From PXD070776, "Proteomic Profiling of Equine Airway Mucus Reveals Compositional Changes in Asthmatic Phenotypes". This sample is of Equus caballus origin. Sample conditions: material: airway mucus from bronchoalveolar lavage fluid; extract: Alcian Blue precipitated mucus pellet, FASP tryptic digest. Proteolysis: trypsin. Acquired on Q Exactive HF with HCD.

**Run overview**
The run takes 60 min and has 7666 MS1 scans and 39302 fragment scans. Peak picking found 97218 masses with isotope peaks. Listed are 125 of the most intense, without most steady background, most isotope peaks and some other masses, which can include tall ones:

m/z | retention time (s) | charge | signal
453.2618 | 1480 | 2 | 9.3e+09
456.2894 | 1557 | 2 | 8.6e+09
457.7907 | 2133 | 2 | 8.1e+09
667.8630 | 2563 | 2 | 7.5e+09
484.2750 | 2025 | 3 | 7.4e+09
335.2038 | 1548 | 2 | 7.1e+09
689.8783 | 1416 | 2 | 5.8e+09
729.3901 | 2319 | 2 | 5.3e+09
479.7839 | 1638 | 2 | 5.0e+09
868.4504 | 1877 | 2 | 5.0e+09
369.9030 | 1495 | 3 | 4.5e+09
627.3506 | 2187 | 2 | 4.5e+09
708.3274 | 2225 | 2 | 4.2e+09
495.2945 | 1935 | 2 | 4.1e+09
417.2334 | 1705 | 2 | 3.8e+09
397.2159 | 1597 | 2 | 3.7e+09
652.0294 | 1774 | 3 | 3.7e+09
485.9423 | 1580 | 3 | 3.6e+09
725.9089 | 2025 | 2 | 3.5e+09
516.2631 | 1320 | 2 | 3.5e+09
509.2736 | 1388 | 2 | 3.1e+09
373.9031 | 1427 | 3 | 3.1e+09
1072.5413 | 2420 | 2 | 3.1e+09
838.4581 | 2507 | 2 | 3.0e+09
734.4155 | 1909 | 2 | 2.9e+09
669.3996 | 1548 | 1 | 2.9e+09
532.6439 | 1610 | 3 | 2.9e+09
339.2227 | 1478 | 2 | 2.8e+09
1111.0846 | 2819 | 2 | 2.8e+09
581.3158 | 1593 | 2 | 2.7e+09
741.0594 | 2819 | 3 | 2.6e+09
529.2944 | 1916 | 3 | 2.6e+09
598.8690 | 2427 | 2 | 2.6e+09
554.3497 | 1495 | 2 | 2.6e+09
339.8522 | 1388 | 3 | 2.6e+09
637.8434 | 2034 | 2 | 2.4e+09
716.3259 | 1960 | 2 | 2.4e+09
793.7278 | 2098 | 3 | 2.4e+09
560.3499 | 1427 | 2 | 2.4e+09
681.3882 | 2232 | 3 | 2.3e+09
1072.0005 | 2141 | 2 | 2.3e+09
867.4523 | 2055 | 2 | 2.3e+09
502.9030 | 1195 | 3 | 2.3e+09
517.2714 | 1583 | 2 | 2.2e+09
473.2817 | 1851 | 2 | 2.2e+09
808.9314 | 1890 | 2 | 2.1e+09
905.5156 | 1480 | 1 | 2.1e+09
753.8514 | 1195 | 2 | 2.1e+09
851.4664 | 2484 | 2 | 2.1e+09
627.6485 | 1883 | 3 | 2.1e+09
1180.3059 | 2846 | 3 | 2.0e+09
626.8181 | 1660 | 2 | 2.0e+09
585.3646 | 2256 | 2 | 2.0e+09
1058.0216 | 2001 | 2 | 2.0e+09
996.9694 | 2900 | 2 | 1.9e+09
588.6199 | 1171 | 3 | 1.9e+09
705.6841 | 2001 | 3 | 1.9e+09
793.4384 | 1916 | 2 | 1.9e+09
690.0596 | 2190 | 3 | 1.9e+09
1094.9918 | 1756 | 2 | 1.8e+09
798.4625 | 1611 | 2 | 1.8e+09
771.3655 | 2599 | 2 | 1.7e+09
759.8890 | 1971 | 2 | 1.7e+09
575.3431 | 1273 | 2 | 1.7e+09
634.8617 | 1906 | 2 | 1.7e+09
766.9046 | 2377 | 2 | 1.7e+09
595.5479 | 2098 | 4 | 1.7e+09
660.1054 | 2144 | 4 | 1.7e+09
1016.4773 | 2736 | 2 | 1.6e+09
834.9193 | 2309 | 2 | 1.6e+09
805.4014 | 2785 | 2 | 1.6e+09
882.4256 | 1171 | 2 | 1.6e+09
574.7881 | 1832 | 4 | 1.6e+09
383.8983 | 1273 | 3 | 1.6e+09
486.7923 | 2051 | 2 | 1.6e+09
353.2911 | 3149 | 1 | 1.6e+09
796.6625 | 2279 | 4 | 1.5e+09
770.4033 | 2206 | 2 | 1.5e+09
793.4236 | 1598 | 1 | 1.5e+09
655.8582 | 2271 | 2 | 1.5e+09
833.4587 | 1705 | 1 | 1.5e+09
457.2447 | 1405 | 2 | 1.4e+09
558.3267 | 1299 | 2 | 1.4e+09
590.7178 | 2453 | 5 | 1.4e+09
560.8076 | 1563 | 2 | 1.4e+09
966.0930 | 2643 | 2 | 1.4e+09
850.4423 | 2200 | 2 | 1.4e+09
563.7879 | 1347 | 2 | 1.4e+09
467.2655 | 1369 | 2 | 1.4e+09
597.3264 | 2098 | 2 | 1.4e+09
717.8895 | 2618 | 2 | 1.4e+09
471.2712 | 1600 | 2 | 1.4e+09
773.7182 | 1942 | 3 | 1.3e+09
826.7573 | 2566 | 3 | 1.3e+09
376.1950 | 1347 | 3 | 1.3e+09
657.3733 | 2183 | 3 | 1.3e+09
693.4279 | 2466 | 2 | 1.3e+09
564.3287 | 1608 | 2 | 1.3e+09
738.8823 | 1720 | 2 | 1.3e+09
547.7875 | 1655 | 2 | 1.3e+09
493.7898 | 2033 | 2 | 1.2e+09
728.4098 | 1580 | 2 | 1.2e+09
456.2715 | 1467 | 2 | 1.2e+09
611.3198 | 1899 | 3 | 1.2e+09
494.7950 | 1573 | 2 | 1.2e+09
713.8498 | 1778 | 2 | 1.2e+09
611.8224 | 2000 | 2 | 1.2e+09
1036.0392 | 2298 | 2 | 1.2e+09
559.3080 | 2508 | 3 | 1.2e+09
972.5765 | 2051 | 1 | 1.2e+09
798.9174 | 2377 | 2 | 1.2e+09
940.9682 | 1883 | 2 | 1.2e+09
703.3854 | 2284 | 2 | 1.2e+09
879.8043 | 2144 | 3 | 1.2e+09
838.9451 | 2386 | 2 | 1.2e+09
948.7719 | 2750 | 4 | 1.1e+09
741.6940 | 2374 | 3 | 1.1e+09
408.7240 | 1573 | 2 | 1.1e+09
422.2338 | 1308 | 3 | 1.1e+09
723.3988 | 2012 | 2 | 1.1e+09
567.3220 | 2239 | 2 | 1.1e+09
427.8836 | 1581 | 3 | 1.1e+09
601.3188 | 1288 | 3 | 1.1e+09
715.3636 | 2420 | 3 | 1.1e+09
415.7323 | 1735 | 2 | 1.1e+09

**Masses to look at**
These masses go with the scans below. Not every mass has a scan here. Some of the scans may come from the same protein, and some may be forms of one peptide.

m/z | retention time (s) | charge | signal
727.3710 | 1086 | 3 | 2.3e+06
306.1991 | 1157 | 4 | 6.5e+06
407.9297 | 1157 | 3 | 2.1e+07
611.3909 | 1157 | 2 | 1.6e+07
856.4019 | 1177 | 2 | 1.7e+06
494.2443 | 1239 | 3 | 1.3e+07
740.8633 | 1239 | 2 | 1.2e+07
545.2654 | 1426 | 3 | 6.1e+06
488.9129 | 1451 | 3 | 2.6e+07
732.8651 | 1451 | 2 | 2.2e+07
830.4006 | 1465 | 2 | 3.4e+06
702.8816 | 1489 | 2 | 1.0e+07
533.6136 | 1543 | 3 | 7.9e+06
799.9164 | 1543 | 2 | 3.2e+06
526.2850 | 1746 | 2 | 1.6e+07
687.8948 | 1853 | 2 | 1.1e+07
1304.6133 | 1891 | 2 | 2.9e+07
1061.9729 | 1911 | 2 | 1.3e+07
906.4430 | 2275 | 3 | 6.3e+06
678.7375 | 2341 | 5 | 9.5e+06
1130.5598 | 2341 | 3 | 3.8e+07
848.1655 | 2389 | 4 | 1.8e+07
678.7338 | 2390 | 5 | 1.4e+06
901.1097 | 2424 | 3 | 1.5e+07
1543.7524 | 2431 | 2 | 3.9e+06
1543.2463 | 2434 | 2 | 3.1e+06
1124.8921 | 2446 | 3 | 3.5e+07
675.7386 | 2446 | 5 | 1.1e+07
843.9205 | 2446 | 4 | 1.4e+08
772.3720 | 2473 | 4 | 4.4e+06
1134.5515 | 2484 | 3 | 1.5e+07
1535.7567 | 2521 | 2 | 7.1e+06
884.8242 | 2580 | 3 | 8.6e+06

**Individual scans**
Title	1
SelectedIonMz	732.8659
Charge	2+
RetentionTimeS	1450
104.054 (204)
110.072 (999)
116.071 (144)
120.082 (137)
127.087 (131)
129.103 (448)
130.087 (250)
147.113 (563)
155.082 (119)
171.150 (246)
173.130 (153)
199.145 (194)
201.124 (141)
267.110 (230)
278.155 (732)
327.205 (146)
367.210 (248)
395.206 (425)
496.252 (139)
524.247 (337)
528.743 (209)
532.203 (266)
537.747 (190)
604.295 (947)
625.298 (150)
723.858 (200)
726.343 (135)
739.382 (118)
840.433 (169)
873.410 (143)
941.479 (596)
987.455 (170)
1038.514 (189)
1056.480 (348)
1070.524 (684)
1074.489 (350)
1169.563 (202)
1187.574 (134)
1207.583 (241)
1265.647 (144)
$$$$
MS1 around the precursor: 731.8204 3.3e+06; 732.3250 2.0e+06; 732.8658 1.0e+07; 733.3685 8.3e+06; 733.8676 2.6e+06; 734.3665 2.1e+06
Proposed peptides:
- SGIHETTFNSIMK (confidence 99%)
Source protein: a variant or close relative of Actin, cytoplasmic 1 (ACTB, P60708)
Peak annotations: 104.054 (immonium M), 110.072 (immonium H), 120.082 (immonium F), 129.103 (y1-H2O), 130.087 (y1-NH3), 147.113 (y1), 173.130 (internal SI-CO), 201.124 (internal SI), 267.110 (internal HE), 278.155 (y2), 367.210 (a4), 395.206 (b4), 496.252 (a5), 524.247 (b5), 528.743 (b10-H2O 2+), 537.747 (b10 2+), 604.295 (y10 2+), 625.298 (b6), 723.858 (parent-H2O 2+), 726.343 (b7), 739.382 (y6), 840.433 (y7), 873.410 (b8), 941.479 (y8), 987.455 (b9), 1056.480 (b10-H2O), 1070.524 (y9), 1074.489 (b10), 1169.563 (b11-H2O), 1187.574 (b11), 1207.583 (y10)

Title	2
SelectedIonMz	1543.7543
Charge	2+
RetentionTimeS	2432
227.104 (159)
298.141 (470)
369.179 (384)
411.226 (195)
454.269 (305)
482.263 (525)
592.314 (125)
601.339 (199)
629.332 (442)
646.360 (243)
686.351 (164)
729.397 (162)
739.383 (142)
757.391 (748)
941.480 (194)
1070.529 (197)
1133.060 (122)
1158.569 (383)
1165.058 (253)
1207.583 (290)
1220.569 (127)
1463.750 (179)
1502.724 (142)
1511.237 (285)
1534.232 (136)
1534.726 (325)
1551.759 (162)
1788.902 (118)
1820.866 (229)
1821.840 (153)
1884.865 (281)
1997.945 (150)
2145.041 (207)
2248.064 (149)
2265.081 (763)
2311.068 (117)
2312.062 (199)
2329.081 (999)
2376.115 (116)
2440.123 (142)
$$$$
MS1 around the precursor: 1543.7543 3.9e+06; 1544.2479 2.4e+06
Proposed peptides:
- APEALFQPSFLGM[+15.9949]ESSGIHETTFNSIMK isolated at M+1 (confidence 90%)
Source protein: a variant or close relative of Actin, cytoplasmic 1 (ACTB, P60708)
Peak annotations: 227.104 (internal PE), 298.141 (b3), 369.179 (b4), 411.226 (internal PEAL), 454.269 (a5), 482.263 (b5), 592.314 (y5), 601.339 (a6), 629.332 (b6), 686.351 (internal PEALFQ), 729.397 (a7), 739.383 (y6), 757.391 (b7), 941.480 (b9), 1070.529 (y9), 1133.060 (y21-CH4SO 2+), 1165.058 (y21 2+), 1207.583 (y10), 1220.569 (y22-NH3 2+), 1511.237 (parent-CH4SO 2+), 1534.232 (parent-H2O 2+), 1534.726 (b14), 1551.759 (y14), 1820.866 (y17-CH4SO), 1884.865 (y17), 1997.945 (y18), 2311.068 (y21-H2O), 2312.062 (y21-NH3), 2329.081 (y21), 2440.123 (y22-NH3)

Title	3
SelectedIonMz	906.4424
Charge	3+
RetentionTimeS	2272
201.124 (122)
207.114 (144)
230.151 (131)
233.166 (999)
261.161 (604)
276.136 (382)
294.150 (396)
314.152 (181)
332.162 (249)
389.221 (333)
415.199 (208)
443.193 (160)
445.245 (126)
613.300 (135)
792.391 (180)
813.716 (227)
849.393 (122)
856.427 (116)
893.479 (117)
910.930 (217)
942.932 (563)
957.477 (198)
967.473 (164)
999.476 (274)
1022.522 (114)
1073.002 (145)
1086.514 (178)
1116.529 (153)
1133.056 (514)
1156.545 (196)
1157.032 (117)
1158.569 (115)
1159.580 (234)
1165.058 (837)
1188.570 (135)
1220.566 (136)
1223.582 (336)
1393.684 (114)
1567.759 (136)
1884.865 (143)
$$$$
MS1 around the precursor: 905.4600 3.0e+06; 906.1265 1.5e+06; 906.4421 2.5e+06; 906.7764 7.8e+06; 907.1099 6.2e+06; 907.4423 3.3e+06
Proposed peptides:
- LFQPSFLGMESSGIHETTFNSIM[+15.9949]K (confidence 99%)
Source protein: a variant or close relative of Actin, cytoplasmic 1 (ACTB, P60708)
Peak annotations: 201.124 (internal SI), 230.151 (y2-CH4SO), 233.166 (a2), 261.161 (b2), 276.136 (internal FQ), 294.150 (y2), 314.152 (internal PSF-H2O), 332.162 (internal PSF), 389.221 (b3), 445.245 (internal PSFL), 856.427 (y7), 893.479 (y8-CH4SO), 910.930 (y17-CH4SO 2+), 942.932 (y17 2+), 957.477 (y8), 967.473 (y18-CH4SO 2+), 999.476 (y18 2+), 1022.522 (y9-CH4SO), 1073.002 (y19 2+), 1086.514 (y9), 1116.529 (y20 2+), 1133.056 (y21-CH4SO 2+), 1156.545 (y21-NH3 2+), 1159.580 (y10-CH4SO), 1165.058 (y21 2+), 1220.566 (b11-NH3), 1223.582 (y10), 1393.684 (y12), 1567.759 (y14), 1884.865 (y17)

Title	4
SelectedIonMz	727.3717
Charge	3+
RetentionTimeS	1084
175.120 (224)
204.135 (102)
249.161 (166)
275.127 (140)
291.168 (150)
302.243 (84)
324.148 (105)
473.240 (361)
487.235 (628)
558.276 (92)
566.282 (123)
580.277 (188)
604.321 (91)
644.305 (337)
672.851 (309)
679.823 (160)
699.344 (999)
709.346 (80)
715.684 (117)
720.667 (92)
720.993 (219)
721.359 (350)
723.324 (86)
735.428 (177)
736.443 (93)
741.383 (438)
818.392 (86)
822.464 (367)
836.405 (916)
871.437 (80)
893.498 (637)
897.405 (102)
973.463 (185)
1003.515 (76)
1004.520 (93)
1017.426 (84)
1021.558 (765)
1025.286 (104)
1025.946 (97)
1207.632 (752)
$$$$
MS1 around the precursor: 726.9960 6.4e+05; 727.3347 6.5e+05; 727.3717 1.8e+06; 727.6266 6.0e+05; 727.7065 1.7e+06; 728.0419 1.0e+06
Proposed peptides:
- ARQEVDHHWQASGGPHIVR (confidence 99%)
Source protein: non-specific serine/threonine protein kinase (MAPKAPK3, A0A9L0T566)
Peak annotations: 175.120 (y1), 275.127 (internal HH), 324.148 (internal HW), 487.235 (b8 2+), 580.277 (b9 2+), 604.321 (y11 2+), 644.305 (b10 2+), 672.851 (y12 2+), 679.823 (b11 2+), 699.344 (b6), 721.359 (parent-H2O 3+), 735.428 (y7), 741.383 (y13 2+), 818.392 (b7-H2O), 822.464 (y8), 836.405 (b7), 893.498 (y9), 973.463 (b8), 1004.520 (y10-NH3), 1021.558 (y10), 1207.632 (y11)

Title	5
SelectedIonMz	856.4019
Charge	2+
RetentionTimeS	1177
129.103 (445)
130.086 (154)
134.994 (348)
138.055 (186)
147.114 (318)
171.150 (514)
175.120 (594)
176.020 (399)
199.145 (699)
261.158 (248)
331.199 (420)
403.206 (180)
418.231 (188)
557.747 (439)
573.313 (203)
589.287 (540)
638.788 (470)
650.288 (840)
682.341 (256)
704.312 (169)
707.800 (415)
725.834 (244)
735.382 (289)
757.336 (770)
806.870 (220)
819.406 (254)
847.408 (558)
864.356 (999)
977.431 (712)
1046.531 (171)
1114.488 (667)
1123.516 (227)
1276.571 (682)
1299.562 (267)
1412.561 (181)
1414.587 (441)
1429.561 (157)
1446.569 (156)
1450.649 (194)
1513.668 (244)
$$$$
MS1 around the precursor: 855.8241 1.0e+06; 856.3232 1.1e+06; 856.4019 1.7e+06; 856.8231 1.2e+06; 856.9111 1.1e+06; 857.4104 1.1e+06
Proposed peptides:
- VVVDGQHLC[+57.0215]DYNHR (confidence 90%)
Source protein: Galectin (LOC100058771, F6VTF3)
Peak annotations: 171.150 (a2), 175.120 (y1), 199.145 (b2), 557.747 (y8 2+), 589.287 (y4), 650.288 (y10 2+), 704.312 (y5), 707.800 (y11 2+), 735.382 (b7), 757.336 (y12 2+), 806.870 (y13 2+), 847.408 (parent-H2O 2+), 977.431 (y7), 1114.488 (y8), 1123.516 (b10), 1299.562 (y10), 1414.587 (y11), 1513.668 (y12)

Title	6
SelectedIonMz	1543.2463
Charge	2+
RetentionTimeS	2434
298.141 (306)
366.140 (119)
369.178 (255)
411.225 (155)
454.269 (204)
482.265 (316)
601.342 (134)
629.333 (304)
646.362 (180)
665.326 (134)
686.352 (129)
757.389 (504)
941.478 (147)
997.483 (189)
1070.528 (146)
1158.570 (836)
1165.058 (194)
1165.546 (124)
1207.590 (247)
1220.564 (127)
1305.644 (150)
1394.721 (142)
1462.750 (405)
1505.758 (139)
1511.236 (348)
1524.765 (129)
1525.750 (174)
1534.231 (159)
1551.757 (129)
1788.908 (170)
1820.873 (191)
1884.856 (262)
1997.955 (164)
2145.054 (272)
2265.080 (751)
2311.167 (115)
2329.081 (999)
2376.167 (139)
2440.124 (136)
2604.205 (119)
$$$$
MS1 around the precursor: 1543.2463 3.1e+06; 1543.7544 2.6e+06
Against scan 3, the neutral mass is about 368.17 Da heavier. Recurring here: that scan's y17 and y21 2+. Moved by the same mass: that scan's b2 to 629.333 (b6 here), b3 to 757.389 (b7 here).
Proposed peptides:
- APEALFQPSFLGM[+15.9949]ESSGIHETTFNSIMK (confidence 90%)
Source protein: a variant or close relative of Actin, cytoplasmic 1 (ACTB, P60708)
Peak annotations: 298.141 (b3), 369.178 (b4), 411.225 (internal PEAL), 454.269 (a5), 482.265 (b5), 601.342 (a6), 629.333 (b6), 686.352 (internal PEALFQ), 757.389 (b7), 941.478 (b9), 1070.528 (y9), 1165.058 (y21 2+), 1165.546 (b22-NH3 2+), 1207.590 (y10), 1220.564 (y22-NH3 2+), 1511.236 (parent-CH4SO 2+), 1534.231 (parent-H2O 2+), 1551.757 (y14), 1884.856 (y17), 1997.955 (y18), 2329.081 (y21), 2440.124 (y22-NH3), 2604.205 (y23)

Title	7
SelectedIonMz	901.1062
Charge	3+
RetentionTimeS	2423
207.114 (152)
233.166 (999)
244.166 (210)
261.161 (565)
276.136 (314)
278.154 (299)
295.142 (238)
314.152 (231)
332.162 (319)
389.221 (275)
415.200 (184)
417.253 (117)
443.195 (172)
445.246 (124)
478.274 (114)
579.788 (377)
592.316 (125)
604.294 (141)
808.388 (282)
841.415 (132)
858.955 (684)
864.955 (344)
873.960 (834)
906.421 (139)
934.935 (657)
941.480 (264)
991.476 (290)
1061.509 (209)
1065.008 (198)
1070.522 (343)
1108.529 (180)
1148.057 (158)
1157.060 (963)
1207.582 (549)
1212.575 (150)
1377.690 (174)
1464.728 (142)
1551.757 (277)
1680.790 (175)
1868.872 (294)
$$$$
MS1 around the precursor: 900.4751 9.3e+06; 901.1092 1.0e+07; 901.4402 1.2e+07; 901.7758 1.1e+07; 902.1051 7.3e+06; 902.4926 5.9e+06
Compared with scan 3, this peptide measures about 16.01 Da lighter. Recurring here: scan 3's b2 and b3. Moved by the same mass: that scan's y8 to 941.480, y9 to 1070.522, y10 to 1207.582, y12 to 1377.690, y14 to 1551.757.
Proposed peptides:
- LFQPSFLGMESSGIHETTFNSIMK (confidence 99%)
Source protein: a variant or close relative of Actin, cytoplasmic 1 (ACTB, P60708)
Peak annotations: 233.166 (a2), 261.161 (b2), 276.136 (internal FQ), 278.154 (y2), 314.152 (internal PSF-H2O), 332.162 (internal PSF), 389.221 (b3), 445.246 (internal PSFL), 478.274 (y4), 592.316 (y5), 604.294 (y10 2+), 906.421 (y16 2+), 934.935 (y17 2+), 941.480 (y8), 991.476 (y18 2+), 1065.008 (y19 2+), 1070.522 (y9), 1108.529 (y20 2+), 1148.057 (y21-H2O 2+), 1157.060 (y21 2+), 1207.582 (y10), 1212.575 (b22 2+), 1377.690 (y12), 1464.728 (y13), 1551.757 (y14), 1680.790 (y15), 1868.872 (y17)

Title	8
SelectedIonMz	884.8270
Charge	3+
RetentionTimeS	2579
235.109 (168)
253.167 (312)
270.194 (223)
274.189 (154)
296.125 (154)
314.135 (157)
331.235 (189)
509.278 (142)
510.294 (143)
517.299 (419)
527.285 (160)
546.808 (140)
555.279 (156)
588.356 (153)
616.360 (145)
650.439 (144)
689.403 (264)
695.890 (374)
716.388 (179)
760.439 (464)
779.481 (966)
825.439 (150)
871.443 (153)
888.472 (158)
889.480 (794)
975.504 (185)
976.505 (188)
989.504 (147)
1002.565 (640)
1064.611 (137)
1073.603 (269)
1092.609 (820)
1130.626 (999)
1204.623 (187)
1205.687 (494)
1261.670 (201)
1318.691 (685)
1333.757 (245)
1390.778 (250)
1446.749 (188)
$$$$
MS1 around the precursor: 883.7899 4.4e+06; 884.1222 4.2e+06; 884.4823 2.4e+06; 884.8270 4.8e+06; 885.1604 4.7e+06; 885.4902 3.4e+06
Proposed peptides:
- LRPGLLEPSELQGMGALEATAWALK isolated at M+1 (confidence 90%)
Source protein: [F-actin]-monooxygenase MICAL1 (MICAL1, F7DYV8)
Peak annotations: 253.167 (b2-NH3), 270.194 (b2), 296.125 (internal EPS-H2O), 314.135 (internal EPS), 331.235 (y3), 510.294 (internal PGLLE), 546.808 (b10 2+), 555.279 (internal PSELQ), 588.356 (y5), 650.439 (b6), 689.403 (y6), 695.890 (b13 2+), 760.439 (y7), 779.481 (b7), 825.439 (b16 2+), 889.480 (y8), 1002.565 (y9), 1064.611 (a10), 1073.603 (y10), 1092.609 (b10), 1130.626 (y11), 1205.687 (b11), 1261.670 (y12), 1318.691 (y13), 1333.757 (b12), 1390.778 (b13), 1446.749 (y14)

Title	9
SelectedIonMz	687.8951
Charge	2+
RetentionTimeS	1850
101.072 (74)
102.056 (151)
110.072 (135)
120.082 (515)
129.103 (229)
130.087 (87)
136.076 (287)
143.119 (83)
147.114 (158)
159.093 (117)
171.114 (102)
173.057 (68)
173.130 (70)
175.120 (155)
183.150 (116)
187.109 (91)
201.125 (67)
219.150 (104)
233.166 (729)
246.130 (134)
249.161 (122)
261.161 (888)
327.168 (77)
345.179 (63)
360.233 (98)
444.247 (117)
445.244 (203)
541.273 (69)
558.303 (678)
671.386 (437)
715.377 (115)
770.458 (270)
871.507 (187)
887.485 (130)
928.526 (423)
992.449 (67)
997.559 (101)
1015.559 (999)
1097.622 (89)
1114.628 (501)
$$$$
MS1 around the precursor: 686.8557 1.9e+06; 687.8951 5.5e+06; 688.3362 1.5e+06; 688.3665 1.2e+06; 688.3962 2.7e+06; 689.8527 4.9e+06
Proposed peptides:
- IFVSGTVLPSAQR (confidence 99%)
Source protein: Galectin (LOC100058771, F6VTF3)
Peak annotations: 101.072 (immonium Q), 120.082 (immonium F), 173.130 (internal TV-CO), 175.120 (y1), 187.109 (internal VS), 201.125 (internal TV), 233.166 (a2), 261.161 (b2), 345.179 (internal VSGT), 360.233 (b3), 541.273 (y5-NH3), 558.303 (y5), 671.386 (y6), 770.458 (y7), 871.507 (y8), 928.526 (y9), 1015.559 (y10), 1114.628 (y11)

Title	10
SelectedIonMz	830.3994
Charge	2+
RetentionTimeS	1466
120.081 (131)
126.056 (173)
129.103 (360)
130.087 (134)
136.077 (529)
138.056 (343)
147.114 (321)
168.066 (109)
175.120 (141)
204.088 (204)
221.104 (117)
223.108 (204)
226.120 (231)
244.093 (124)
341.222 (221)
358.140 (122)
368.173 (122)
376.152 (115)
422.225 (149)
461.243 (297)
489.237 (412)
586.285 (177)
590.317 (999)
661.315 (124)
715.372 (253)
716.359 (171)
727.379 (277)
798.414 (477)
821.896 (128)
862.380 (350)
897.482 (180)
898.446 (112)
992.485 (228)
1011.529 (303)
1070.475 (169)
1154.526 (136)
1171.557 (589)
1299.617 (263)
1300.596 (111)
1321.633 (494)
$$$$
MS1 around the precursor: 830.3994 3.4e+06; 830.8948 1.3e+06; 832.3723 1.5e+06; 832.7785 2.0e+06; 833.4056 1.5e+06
Proposed peptides: none found

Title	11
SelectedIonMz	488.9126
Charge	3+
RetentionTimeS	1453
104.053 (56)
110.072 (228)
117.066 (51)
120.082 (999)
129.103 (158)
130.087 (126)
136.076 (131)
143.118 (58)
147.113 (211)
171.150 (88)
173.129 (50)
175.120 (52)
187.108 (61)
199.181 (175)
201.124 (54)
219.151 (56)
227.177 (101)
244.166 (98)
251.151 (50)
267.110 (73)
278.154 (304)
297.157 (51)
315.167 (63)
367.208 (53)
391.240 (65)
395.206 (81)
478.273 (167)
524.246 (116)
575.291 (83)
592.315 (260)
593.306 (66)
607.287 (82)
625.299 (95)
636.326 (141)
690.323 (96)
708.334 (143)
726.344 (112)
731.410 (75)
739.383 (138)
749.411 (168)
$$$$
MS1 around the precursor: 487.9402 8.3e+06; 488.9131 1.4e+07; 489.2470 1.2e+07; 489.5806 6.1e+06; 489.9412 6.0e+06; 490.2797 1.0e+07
The same neutral mass as scan 1, at another charge and at about the same time. Recurring here: that scan's b4, b5, b6, b7, y1, y2 and y6.
Proposed peptides:
- SGIHETTFNSIMK (confidence 99%)
Source protein: a variant or close relative of Actin, cytoplasmic 1 (ACTB, P60708)
Peak annotations: 104.053 (immonium M), 110.072 (immonium H), 117.066 (a2), 120.082 (immonium F), 129.103 (y1-H2O), 130.087 (y1-NH3), 147.113 (y1), 173.129 (internal SI-CO), 201.124 (internal SI), 251.151 (internal IH), 267.110 (internal HE), 278.154 (y2), 297.157 (internal NSI-H2O), 315.167 (internal NSI), 367.208 (a4), 391.240 (y3), 395.206 (b4), 478.273 (y4), 524.246 (b5), 575.291 (y5-NH3), 592.315 (y5), 607.287 (b6-H2O), 625.299 (b6), 708.334 (b7-H2O), 726.344 (b7), 739.383 (y6)

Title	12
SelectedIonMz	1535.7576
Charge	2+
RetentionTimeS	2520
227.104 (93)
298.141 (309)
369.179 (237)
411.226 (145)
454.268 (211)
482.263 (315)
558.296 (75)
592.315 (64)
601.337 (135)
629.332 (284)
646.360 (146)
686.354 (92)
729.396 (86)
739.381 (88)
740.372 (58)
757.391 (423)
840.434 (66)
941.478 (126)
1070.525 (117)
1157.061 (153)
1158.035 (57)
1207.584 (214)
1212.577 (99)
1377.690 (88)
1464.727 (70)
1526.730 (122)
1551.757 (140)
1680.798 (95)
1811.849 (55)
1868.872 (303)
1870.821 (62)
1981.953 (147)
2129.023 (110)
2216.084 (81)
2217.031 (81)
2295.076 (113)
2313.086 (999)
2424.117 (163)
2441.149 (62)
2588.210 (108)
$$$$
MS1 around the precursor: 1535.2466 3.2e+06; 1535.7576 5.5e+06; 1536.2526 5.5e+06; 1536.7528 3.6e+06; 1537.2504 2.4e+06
Proposed peptides:
- APEALFQPSFLGMESSGIHETTFNSIMK isolated at M+1 (confidence 99%)
Source protein: a variant or close relative of Actin, cytoplasmic 1 (ACTB, P60708)
Peak annotations: 227.104 (internal PE), 298.141 (b3), 369.179 (b4), 411.226 (internal PEAL), 454.268 (a5), 482.263 (b5), 558.296 (internal PEALF), 592.315 (y5), 601.337 (a6), 629.332 (b6), 686.354 (internal PEALFQ), 729.396 (a7), 739.381 (y6), 740.372 (b7-NH3), 757.391 (b7), 840.434 (y7), 941.478 (b9), 1070.525 (y9), 1157.061 (y21 2+), 1207.584 (y10), 1212.577 (y22-NH3 2+), 1377.690 (y12), 1464.727 (y13), 1526.730 (parent-NH3 2+), 1551.757 (y14), 1680.798 (y15), 1811.849 (y16), 1868.872 (y17), 1981.953 (y18), 2129.023 (b20), 2295.076 (y21-H2O), 2313.086 (y21), 2424.117 (y22-NH3), 2441.149 (y22), 2588.210 (y23)

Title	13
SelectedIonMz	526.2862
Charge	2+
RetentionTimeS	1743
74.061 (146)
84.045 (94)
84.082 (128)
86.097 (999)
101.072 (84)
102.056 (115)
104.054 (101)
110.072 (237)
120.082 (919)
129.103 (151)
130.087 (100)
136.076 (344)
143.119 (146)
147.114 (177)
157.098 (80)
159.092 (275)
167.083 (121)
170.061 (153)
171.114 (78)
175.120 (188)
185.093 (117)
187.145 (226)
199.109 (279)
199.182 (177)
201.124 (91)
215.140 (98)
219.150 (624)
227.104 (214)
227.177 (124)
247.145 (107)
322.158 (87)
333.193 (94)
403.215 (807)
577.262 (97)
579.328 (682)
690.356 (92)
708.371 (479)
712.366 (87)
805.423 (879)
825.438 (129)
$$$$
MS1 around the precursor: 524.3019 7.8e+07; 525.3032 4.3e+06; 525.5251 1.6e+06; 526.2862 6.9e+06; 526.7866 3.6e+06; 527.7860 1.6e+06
Proposed peptides:
- FVPEGFTVR (confidence 98%)
Source protein: [F-actin]-monooxygenase MICAL1 (MICAL1, F7DYV8)
Peak annotations: 74.061 (immonium T), 84.045 (immonium E-H2O), 102.056 (immonium E), 120.082 (immonium F), 175.120 (y1), 199.109 (internal PE-CO), 201.124 (internal TV), 219.150 (a2), 227.104 (internal PE), 247.145 (b2), 403.215 (y7 2+), 579.328 (y5), 690.356 (y6-H2O), 708.371 (y6), 805.423 (y7)

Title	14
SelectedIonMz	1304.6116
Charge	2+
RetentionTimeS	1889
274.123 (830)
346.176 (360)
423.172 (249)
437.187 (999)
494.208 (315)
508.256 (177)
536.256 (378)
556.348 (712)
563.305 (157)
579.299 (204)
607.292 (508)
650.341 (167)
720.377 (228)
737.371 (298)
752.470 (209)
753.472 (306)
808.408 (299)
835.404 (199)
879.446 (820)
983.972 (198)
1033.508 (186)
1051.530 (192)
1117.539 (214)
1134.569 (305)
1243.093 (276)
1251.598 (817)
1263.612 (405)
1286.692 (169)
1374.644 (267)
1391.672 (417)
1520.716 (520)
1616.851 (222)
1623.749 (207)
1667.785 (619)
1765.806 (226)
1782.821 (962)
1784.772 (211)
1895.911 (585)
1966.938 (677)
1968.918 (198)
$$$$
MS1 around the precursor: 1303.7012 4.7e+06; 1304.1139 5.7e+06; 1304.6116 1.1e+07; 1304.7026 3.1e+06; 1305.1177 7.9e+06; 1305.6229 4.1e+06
Proposed peptides:
- LC[+57.0215]YVALDFEQ[+0.9840]EMVSAATSSSLER isolated at M+1 (confidence 40%)
- LC[+57.0215]YVALDFEQEMVSAATSSSLER isolated at M+2 (confidence 30%)
- another sequence or form (confidence 30%)
A deamidated peptide is hard to tell from a heavier isotope of the unmodified one.
Source protein: a variant or close relative of Actin, cytoplasmic 1 (ACTB, P60708), if the peptide is right
Peak annotations under the best match: 274.123 (b2), 423.172 (internal C[+57.0215]YV), 437.187 (b3), 494.208 (internal C[+57.0215]YVA), 536.256 (b4), 579.299 (a5), 607.292 (b5), 720.377 (b6), 835.404 (b7)

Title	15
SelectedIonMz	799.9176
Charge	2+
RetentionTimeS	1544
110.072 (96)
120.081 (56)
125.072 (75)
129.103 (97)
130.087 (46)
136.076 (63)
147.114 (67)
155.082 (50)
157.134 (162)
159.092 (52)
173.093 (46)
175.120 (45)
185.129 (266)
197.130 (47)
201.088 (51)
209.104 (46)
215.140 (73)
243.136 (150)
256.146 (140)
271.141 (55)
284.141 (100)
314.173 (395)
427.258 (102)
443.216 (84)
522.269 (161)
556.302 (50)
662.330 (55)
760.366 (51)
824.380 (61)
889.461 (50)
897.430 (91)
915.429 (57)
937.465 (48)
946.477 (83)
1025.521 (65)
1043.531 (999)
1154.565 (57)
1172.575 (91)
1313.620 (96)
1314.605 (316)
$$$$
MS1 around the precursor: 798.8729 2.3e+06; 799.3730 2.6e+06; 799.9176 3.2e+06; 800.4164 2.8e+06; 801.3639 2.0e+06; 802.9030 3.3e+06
Proposed peptides:
- ALELEPGGGLSQYHK (confidence 99%)
Source protein: [F-actin]-monooxygenase MICAL1 (MICAL1, F7DYV8)
Peak annotations: 110.072 (immonium H), 129.103 (y1-H2O), 130.087 (y1-NH3), 136.076 (immonium Y), 147.114 (y1), 155.082 (internal PG), 157.134 (a2), 185.129 (b2), 215.140 (internal LE-CO), 243.136 (internal LE), 314.173 (b3), 427.258 (b4), 522.269 (y10 2+), 556.302 (b5), 662.330 (y5), 889.461 (y8), 946.477 (y9), 1025.521 (y10-H2O), 1043.531 (y10), 1154.565 (y11-H2O), 1172.575 (y11)

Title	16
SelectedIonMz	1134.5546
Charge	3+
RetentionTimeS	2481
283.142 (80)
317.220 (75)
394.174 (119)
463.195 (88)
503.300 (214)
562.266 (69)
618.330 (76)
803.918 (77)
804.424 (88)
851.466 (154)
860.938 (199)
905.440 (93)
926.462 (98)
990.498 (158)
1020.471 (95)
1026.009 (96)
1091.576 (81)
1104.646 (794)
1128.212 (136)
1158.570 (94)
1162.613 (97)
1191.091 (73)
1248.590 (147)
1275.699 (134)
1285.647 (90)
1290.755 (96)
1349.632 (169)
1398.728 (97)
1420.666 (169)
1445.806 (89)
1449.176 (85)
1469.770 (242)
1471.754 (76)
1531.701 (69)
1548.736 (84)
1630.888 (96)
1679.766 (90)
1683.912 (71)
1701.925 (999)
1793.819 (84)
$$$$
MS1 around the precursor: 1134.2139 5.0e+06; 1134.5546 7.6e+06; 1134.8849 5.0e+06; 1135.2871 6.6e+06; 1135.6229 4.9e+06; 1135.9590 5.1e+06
Proposed peptides:
- NLSQILSDREEIAHNMQATLDDATDDWGIK isolated at M+2 (confidence 90%)
Source protein: Stomatin (STOM, F6RA08)
Peak annotations: 317.220 (y3), 503.300 (y4), 618.330 (y5), 803.918 (b14 2+), 804.424 (b14 2+ 13C), 860.938 (b15 2+), 905.440 (y8), 926.462 (b16 2+), 990.498 (b17 2+), 1020.471 (y9), 1026.009 (b18 2+), 1128.212 (parent-NH3 3+), 1248.590 (y11), 1285.647 (b11), 1349.632 (y12), 1398.728 (b12), 1420.666 (y13), 1449.176 (b26 2+), 1469.770 (b13), 1531.701 (y14-NH3), 1548.736 (y14), 1679.766 (y15), 1793.819 (y16)

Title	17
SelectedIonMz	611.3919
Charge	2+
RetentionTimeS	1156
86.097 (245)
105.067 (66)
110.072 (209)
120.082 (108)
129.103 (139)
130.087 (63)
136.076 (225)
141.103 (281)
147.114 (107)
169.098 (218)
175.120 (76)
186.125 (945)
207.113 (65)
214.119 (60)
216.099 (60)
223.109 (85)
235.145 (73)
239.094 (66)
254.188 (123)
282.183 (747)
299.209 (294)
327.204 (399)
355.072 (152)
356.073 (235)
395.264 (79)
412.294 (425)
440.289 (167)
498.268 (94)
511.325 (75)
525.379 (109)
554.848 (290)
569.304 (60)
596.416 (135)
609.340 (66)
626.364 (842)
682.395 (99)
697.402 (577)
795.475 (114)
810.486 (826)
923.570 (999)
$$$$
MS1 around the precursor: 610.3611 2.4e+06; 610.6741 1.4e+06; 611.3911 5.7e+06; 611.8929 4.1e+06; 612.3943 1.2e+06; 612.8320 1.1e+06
Proposed peptides:
- IK[+57.0215]IIAPPERK (confidence 90%)
Source protein: Actin, cytoplasmic 1 (ACTB, P60708)
Peak annotations: 86.097 (immonium L/I), 129.103 (y1-H2O), 130.087 (y1-NH3), 141.103 (internal AP-CO), 147.114 (y1), 169.098 (internal AP), 282.183 (b2-NH3), 299.209 (b2), 395.264 (b3-NH3), 412.294 (b3), 525.379 (b4), 554.848 (y9 2+), 596.416 (b5), 609.340 (y5-NH3), 626.364 (y5), 697.402 (y6), 810.486 (y7), 923.570 (y8)

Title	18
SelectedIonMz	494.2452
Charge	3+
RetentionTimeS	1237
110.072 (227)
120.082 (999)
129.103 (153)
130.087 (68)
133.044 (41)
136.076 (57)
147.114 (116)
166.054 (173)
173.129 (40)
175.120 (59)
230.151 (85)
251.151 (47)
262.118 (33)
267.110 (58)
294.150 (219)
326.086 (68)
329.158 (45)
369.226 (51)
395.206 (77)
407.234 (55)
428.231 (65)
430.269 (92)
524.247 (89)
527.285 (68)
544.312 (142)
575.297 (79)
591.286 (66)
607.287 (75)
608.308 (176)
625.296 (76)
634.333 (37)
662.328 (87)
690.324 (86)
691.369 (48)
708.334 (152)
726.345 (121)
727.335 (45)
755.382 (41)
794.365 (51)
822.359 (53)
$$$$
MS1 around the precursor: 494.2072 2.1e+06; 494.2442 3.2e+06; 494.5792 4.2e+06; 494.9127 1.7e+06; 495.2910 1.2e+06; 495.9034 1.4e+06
Relative to scan 1, the neutral mass is about 16.00 Da heavier. The peaks in common include scan 1's b4, b5, b6, b7 and y1. Shifted by that mass: that scan's y2 to 294.150, y6 to 755.382.
Proposed peptides:
- SGIHETTFNSIM[+15.9949]K (confidence 99%)
Source protein: a variant or close relative of Actin, cytoplasmic 1 (ACTB, P60708)
Peak annotations: 110.072 (immonium H), 120.082 (immonium F), 129.103 (y1-H2O), 130.087 (y1-NH3), 147.114 (y1), 230.151 (a3), 251.151 (internal IH), 262.118 (internal FN), 267.110 (internal HE), 294.150 (y2), 395.206 (b4), 407.234 (y3), 430.269 (y4-CH4SO), 524.247 (b5), 544.312 (y5-CH4SO), 591.286 (y5-NH3), 607.287 (b6-H2O), 608.308 (y5), 625.296 (b6), 708.334 (b7-H2O), 726.345 (b7), 755.382 (y6)

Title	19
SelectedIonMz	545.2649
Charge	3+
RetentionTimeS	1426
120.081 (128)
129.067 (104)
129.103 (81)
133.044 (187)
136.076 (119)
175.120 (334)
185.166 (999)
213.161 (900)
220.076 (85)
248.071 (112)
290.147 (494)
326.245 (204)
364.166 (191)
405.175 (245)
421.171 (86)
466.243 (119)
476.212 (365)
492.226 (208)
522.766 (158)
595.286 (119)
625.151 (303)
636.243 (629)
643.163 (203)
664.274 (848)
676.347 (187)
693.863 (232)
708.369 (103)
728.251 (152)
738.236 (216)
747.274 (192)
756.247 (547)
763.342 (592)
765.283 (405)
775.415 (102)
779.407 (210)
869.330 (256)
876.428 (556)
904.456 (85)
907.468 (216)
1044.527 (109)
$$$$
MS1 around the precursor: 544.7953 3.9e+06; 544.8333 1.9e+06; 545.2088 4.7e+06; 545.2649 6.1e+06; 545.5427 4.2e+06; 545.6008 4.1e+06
Proposed peptides:
- SC[+57.0215]SALAHQALEGSFR (confidence 99%)
Source protein: [F-actin]-monooxygenase MICAL1 (MICAL1, F7DYV8)
Peak annotations: 120.081 (immonium F), 133.044 (immonium C(cam)), 175.120 (y1), 220.076 (a2), 248.071 (b2), 364.166 (b7 2+), 466.243 (y4), 522.766 (y9 2+), 595.286 (y5), 693.863 (y13 2+), 708.369 (y6), 779.407 (y7), 907.468 (y8), 1044.527 (y9)

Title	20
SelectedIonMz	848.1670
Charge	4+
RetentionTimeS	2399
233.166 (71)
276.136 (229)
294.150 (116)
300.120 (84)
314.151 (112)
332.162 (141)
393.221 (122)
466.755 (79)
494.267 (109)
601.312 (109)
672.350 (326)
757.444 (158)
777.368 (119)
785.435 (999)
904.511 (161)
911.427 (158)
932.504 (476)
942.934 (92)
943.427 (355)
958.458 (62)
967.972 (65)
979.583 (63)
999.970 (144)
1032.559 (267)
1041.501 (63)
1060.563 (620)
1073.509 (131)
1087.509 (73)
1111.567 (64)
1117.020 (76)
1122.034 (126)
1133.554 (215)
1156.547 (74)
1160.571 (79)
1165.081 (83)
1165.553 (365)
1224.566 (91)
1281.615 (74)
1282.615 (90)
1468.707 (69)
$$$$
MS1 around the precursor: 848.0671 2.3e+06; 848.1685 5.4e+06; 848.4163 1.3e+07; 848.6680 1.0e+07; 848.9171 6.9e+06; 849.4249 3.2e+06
Proposed peptides:
- FRAPEALFQPSFLGMESSGIHETTFN[+0.9840]SIM[+15.9949]K (confidence 85%)
- another sequence or form (confidence 15%)
Source protein: a variant or close relative of Actin, cytoplasmic 1 (ACTB, P60708)
Peak annotations: 276.136 (internal FQ), 294.150 (y2), 314.151 (internal PSF-H2O), 332.162 (internal PSF), 393.221 (b7 2+), 466.755 (b8 2+), 494.267 (y4), 601.312 (b5), 672.350 (b6), 757.444 (a7), 777.368 (y21 3+), 785.435 (b7), 904.511 (a8), 911.427 (y17-CH4SO 2+), 932.504 (b8), 943.427 (y17 2+), 958.458 (y8), 967.972 (y18-CH4SO 2+), 999.970 (y18 2+), 1041.501 (y19-CH4SO 2+), 1060.563 (b9), 1073.509 (y19 2+), 1087.509 (y9), 1117.020 (y20 2+), 1156.547 (y21-H2O 2+), 1160.571 (y10-CH4SO), 1165.553 (y21 2+), 1224.566 (y10)

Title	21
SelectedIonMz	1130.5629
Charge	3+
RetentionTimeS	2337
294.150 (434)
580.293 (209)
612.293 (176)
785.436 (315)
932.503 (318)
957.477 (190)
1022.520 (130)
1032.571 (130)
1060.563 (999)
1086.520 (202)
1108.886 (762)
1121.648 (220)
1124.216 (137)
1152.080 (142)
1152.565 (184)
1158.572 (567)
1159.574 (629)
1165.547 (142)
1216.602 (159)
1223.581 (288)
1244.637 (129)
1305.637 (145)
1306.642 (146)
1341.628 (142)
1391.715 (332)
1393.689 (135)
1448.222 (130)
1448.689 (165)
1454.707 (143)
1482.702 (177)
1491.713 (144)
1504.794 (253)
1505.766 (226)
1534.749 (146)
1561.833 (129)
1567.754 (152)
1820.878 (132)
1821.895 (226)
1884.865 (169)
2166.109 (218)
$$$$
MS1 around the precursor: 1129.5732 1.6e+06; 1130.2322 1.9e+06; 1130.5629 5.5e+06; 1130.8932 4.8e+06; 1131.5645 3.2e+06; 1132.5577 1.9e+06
Proposed peptides:
- FRAPEALFQPSFLGMESSGIHETTFNSIM[+15.9949]K isolated at M+1 (confidence 90%)
Source protein: a variant or close relative of Actin, cytoplasmic 1 (ACTB, P60708)
Peak annotations: 294.150 (y2), 580.293 (y10-CH4SO 2+), 612.293 (y10 2+), 785.436 (b7), 932.503 (b8), 957.477 (y8), 1022.520 (y9-CH4SO), 1032.571 (a9), 1060.563 (b9), 1086.520 (y9), 1108.886 (parent-CH4SO 3+), 1124.216 (parent-H2O 3+), 1152.080 (b21 2+), 1159.574 (y10-CH4SO), 1216.602 (b22 2+), 1223.581 (y10), 1244.637 (b11), 1391.715 (b12), 1393.689 (y12), 1448.222 (b26 2+), 1482.702 (b27-H2O 2+), 1491.713 (b27 2+), 1504.794 (b13), 1534.749 (y28-NH3 2+), 1561.833 (b14), 1567.754 (y14), 1821.895 (b16), 1884.865 (y17), 2166.109 (b20)

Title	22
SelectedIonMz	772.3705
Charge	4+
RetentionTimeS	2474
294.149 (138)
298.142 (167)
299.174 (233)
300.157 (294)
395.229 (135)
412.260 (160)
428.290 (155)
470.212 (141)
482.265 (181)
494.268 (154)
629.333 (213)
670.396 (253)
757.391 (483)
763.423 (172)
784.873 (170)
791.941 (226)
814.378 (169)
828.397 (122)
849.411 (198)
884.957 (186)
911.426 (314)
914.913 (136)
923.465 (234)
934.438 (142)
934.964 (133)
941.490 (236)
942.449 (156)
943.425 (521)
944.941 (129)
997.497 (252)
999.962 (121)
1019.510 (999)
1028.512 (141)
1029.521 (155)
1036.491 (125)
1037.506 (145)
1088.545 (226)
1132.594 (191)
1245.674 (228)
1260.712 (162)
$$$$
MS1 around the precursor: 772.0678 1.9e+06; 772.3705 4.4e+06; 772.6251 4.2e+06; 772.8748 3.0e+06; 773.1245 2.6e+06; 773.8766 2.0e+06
Relative to scan 6, this peptide measures about 0.97 Da heavier. The peaks in common include scan 6's b3, b5, b6, b7 and b9.
Proposed peptides:
- APEALFQPSFLGMESSGIHETTFN[+0.9840]SIM[+15.9949]K (confidence 80%)
- another sequence or form (confidence 20%)
Source protein: a variant or close relative of Actin, cytoplasmic 1 (ACTB, P60708), if the peptide is right
Peak annotations: 294.149 (y2), 298.142 (b3), 482.265 (b5), 494.268 (y4), 629.333 (b6), 757.391 (b7), 784.873 (y14 2+), 911.426 (y17-CH4SO 2+), 914.913 (y16 2+), 923.465 (b9-H2O), 941.490 (b9), 943.425 (y17 2+), 999.962 (y18 2+), 1088.545 (b10)

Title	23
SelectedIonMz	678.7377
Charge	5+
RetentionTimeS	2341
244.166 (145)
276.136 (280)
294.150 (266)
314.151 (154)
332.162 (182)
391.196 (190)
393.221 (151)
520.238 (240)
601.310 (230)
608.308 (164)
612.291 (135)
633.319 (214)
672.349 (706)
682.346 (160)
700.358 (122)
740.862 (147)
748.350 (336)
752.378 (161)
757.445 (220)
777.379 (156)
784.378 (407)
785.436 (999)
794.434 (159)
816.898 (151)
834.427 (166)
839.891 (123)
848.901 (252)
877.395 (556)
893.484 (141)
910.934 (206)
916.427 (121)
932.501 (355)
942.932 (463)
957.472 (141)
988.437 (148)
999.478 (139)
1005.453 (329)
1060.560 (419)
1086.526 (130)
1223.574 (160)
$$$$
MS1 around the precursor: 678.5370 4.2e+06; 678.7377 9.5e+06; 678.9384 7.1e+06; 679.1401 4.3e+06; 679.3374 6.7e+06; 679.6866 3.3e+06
Proposed peptides:
- FRAPEALFQPSFLGMESSGIHETTFNSIM[+15.9949]K isolated at M+1 (confidence 99%)
Source protein: a variant or close relative of Actin, cytoplasmic 1 (ACTB, P60708)
Peak annotations: 276.136 (internal FQ), 294.150 (y2), 314.151 (internal PSF-H2O), 332.162 (internal PSF), 393.221 (b7 2+), 601.310 (b5), 608.308 (y5), 612.291 (y10 2+), 672.349 (b6), 740.862 (y13 2+), 752.378 (y14-CH4SO 2+), 784.378 (y14 2+), 785.436 (b7), 816.898 (y15-CH4SO 2+), 839.891 (y15-H2O 2+), 848.901 (y15 2+), 910.934 (y17-CH4SO 2+), 932.501 (b8), 942.932 (y17 2+), 957.472 (y8), 999.478 (y18 2+), 1060.560 (b9), 1086.526 (y9), 1223.574 (y10)

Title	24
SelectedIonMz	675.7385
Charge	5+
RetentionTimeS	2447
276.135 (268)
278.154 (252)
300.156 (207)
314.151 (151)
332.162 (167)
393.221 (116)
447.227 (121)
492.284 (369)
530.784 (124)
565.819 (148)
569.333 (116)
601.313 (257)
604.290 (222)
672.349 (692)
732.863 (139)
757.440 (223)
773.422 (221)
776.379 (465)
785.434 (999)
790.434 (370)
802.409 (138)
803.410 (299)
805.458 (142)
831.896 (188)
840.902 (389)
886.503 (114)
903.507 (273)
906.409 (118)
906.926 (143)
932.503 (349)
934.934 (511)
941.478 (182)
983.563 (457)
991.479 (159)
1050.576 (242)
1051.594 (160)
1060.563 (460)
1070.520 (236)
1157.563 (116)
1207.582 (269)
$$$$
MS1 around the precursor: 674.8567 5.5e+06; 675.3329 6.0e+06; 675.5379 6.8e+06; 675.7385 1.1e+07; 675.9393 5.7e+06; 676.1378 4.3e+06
Proposed peptides:
- FRAPEALFQPSFLGMESSGIHETTFNSIMK isolated at M+2 (confidence 99%)
Source protein: a variant or close relative of Actin, cytoplasmic 1 (ACTB, P60708)
Peak annotations: 276.135 (internal FQ), 278.154 (y2), 314.151 (internal PSF-H2O), 332.162 (internal PSF), 393.221 (b7 2+), 530.784 (b9 2+), 601.313 (b5), 604.290 (y10 2+), 672.349 (b6), 732.863 (y13 2+), 757.440 (a7), 776.379 (y14 2+), 785.434 (b7), 831.896 (y15-H2O 2+), 840.902 (y15 2+), 932.503 (b8), 934.934 (y17 2+), 941.478 (y8), 991.479 (y18 2+), 1060.563 (b9), 1070.520 (y9), 1207.582 (y10)

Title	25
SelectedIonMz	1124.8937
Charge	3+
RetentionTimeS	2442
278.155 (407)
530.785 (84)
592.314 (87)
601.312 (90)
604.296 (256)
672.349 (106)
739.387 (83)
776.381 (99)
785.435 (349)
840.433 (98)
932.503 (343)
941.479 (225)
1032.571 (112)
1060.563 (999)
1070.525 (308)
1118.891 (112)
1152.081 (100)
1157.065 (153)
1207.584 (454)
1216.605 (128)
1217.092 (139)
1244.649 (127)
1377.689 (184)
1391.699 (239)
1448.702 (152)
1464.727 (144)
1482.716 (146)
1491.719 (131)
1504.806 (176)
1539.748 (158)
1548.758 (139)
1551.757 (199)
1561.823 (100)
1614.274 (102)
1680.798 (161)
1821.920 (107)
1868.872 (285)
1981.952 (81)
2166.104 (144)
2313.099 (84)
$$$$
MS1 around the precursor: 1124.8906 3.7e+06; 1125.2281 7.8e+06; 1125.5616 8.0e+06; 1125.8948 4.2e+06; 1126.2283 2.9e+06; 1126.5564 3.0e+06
Compared with scan 7, this peptide measures about 671.36 Da heavier. Shared peaks include that scan's y9, y10, y10 2+, y12, y13, y14, y15 and y17. Shifted by that mass: that scan's b2 to 932.503 (b8 here), b3 to 1060.563 (b9 here).
Proposed peptides:
- FRAPEALFQPSFLGMESSGIHETTFNSIMK (confidence 99%)
Source protein: a variant or close relative of Actin, cytoplasmic 1 (ACTB, P60708)
Peak annotations: 278.155 (y2), 530.785 (b9 2+), 592.314 (y5), 601.312 (b5), 604.296 (y10 2+), 672.349 (b6), 739.387 (y6), 776.381 (y14 2+), 785.435 (b7), 840.433 (y7), 932.503 (b8), 941.479 (y8), 1032.571 (a9), 1060.563 (b9), 1070.525 (y9), 1118.891 (parent-H2O 3+), 1152.081 (b21 2+), 1207.584 (y10), 1216.605 (b22 2+), 1244.649 (b11), 1377.689 (y12), 1464.727 (y13), 1482.716 (b27-H2O 2+), 1491.719 (b27 2+), 1504.806 (b13), 1539.748 (b28-NH3 2+), 1551.757 (y14), 1561.823 (b14), 1680.798 (y15), 1821.920 (b16), 1868.872 (y17), 1981.952 (y18), 2313.099 (y21)

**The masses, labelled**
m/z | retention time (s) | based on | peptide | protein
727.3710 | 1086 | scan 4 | ARQEVDHHWQASGGPHIVR | MAPKAPK3
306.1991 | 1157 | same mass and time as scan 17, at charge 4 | IK[+57.0215]IIAPPERK | ACTB
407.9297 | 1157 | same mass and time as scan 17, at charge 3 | IK[+57.0215]IIAPPERK | ACTB
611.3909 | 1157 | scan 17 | IK[+57.0215]IIAPPERK | ACTB
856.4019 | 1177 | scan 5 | VVVDGQHLC[+57.0215]DYNHR | Galectin (F6VTF3)
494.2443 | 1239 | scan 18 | SGIHETTFNSIM[+15.9949]K | a variant or close relative of ACTB
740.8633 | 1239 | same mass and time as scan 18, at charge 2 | SGIHETTFNSIM[+15.9949]K | a variant or close relative of ACTB
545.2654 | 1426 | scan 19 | SC[+57.0215]SALAHQALEGSFR | MICAL1
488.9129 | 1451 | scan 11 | SGIHETTFNSIMK | a variant or close relative of ACTB
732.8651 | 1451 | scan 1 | SGIHETTFNSIMK | a variant or close relative of ACTB
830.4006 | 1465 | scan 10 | no label | -
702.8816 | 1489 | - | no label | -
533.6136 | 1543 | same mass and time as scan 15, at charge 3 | ALELEPGGGLSQYHK | MICAL1
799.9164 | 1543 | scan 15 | ALELEPGGGLSQYHK | MICAL1
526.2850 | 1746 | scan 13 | FVPEGFTVR | MICAL1
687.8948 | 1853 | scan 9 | IFVSGTVLPSAQR | Galectin (F6VTF3)
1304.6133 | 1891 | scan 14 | LC[+57.0215]YVALDFEQ[+0.9840]EMVSAATSSSLER isolated at M+1 (only a guess) | a variant or close relative of ACTB, if the peptide is right
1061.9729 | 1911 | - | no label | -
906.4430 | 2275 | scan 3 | LFQPSFLGMESSGIHETTFNSIM[+15.9949]K | a variant or close relative of ACTB
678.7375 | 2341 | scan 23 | FRAPEALFQPSFLGMESSGIHETTFNSIM[+15.9949]K isolated at M+1 | a variant or close relative of ACTB
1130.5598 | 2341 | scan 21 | FRAPEALFQPSFLGMESSGIHETTFNSIM[+15.9949]K isolated at M+1 | a variant or close relative of ACTB
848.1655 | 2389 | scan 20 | FRAPEALFQPSFLGMESSGIHETTFN[+0.9840]SIM[+15.9949]K | a variant or close relative of ACTB
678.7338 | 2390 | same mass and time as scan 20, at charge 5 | FRAPEALFQPSFLGMESSGIHETTFN[+0.9840]SIM[+15.9949]K | a variant or close relative of ACTB
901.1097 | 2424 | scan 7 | LFQPSFLGMESSGIHETTFNSIMK | a variant or close relative of ACTB
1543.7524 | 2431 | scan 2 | APEALFQPSFLGM[+15.9949]ESSGIHETTFNSIMK isolated at M+1 | a variant or close relative of ACTB
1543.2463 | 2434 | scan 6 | APEALFQPSFLGM[+15.9949]ESSGIHETTFNSIMK | a variant or close relative of ACTB
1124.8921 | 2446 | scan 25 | FRAPEALFQPSFLGMESSGIHETTFNSIMK | a variant or close relative of ACTB
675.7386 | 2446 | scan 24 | FRAPEALFQPSFLGMESSGIHETTFNSIMK isolated at M+2 | a variant or close relative of ACTB
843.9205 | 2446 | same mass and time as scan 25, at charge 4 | FRAPEALFQPSFLGMESSGIHETTFNSIMK | a variant or close relative of ACTB
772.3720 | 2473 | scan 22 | APEALFQPSFLGMESSGIHETTFN[+0.9840]SIM[+15.9949]K (uncertain) | a variant or close relative of ACTB, if the peptide is right
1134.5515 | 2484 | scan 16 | NLSQILSDREEIAHNMQATLDDATDDWGIK isolated at M+2 | STOM
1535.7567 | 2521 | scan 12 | APEALFQPSFLGMESSGIHETTFNSIMK isolated at M+1 | a variant or close relative of ACTB
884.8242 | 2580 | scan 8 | LRPGLLEPSELQGMGALEATAWALK isolated at M+1 | MICAL1

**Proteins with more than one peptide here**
- Scans 1, 2, 3, 6, 7, 11, 12, 17, 18, 20, 21, 23, 24 and 25: 5 peptides of Actin, cytoplasmic 1 (ACTB, P60708) or of its close relatives. Scans 14 and 22 may belong here too.
- Scans 5 and 9: 2 peptides of Galectin (LOC100058771, F6VTF3). These scans cover residues 257-269 and 335-348 of its 371 residues.
- Scans 8, 13, 15 and 19: 4 peptides of [F-actin]-monooxygenase MICAL1 (MICAL1, F7DYV8). These scans cover residues 36-50, 222-230, 550-574 and 834-848 of its 1066 residues.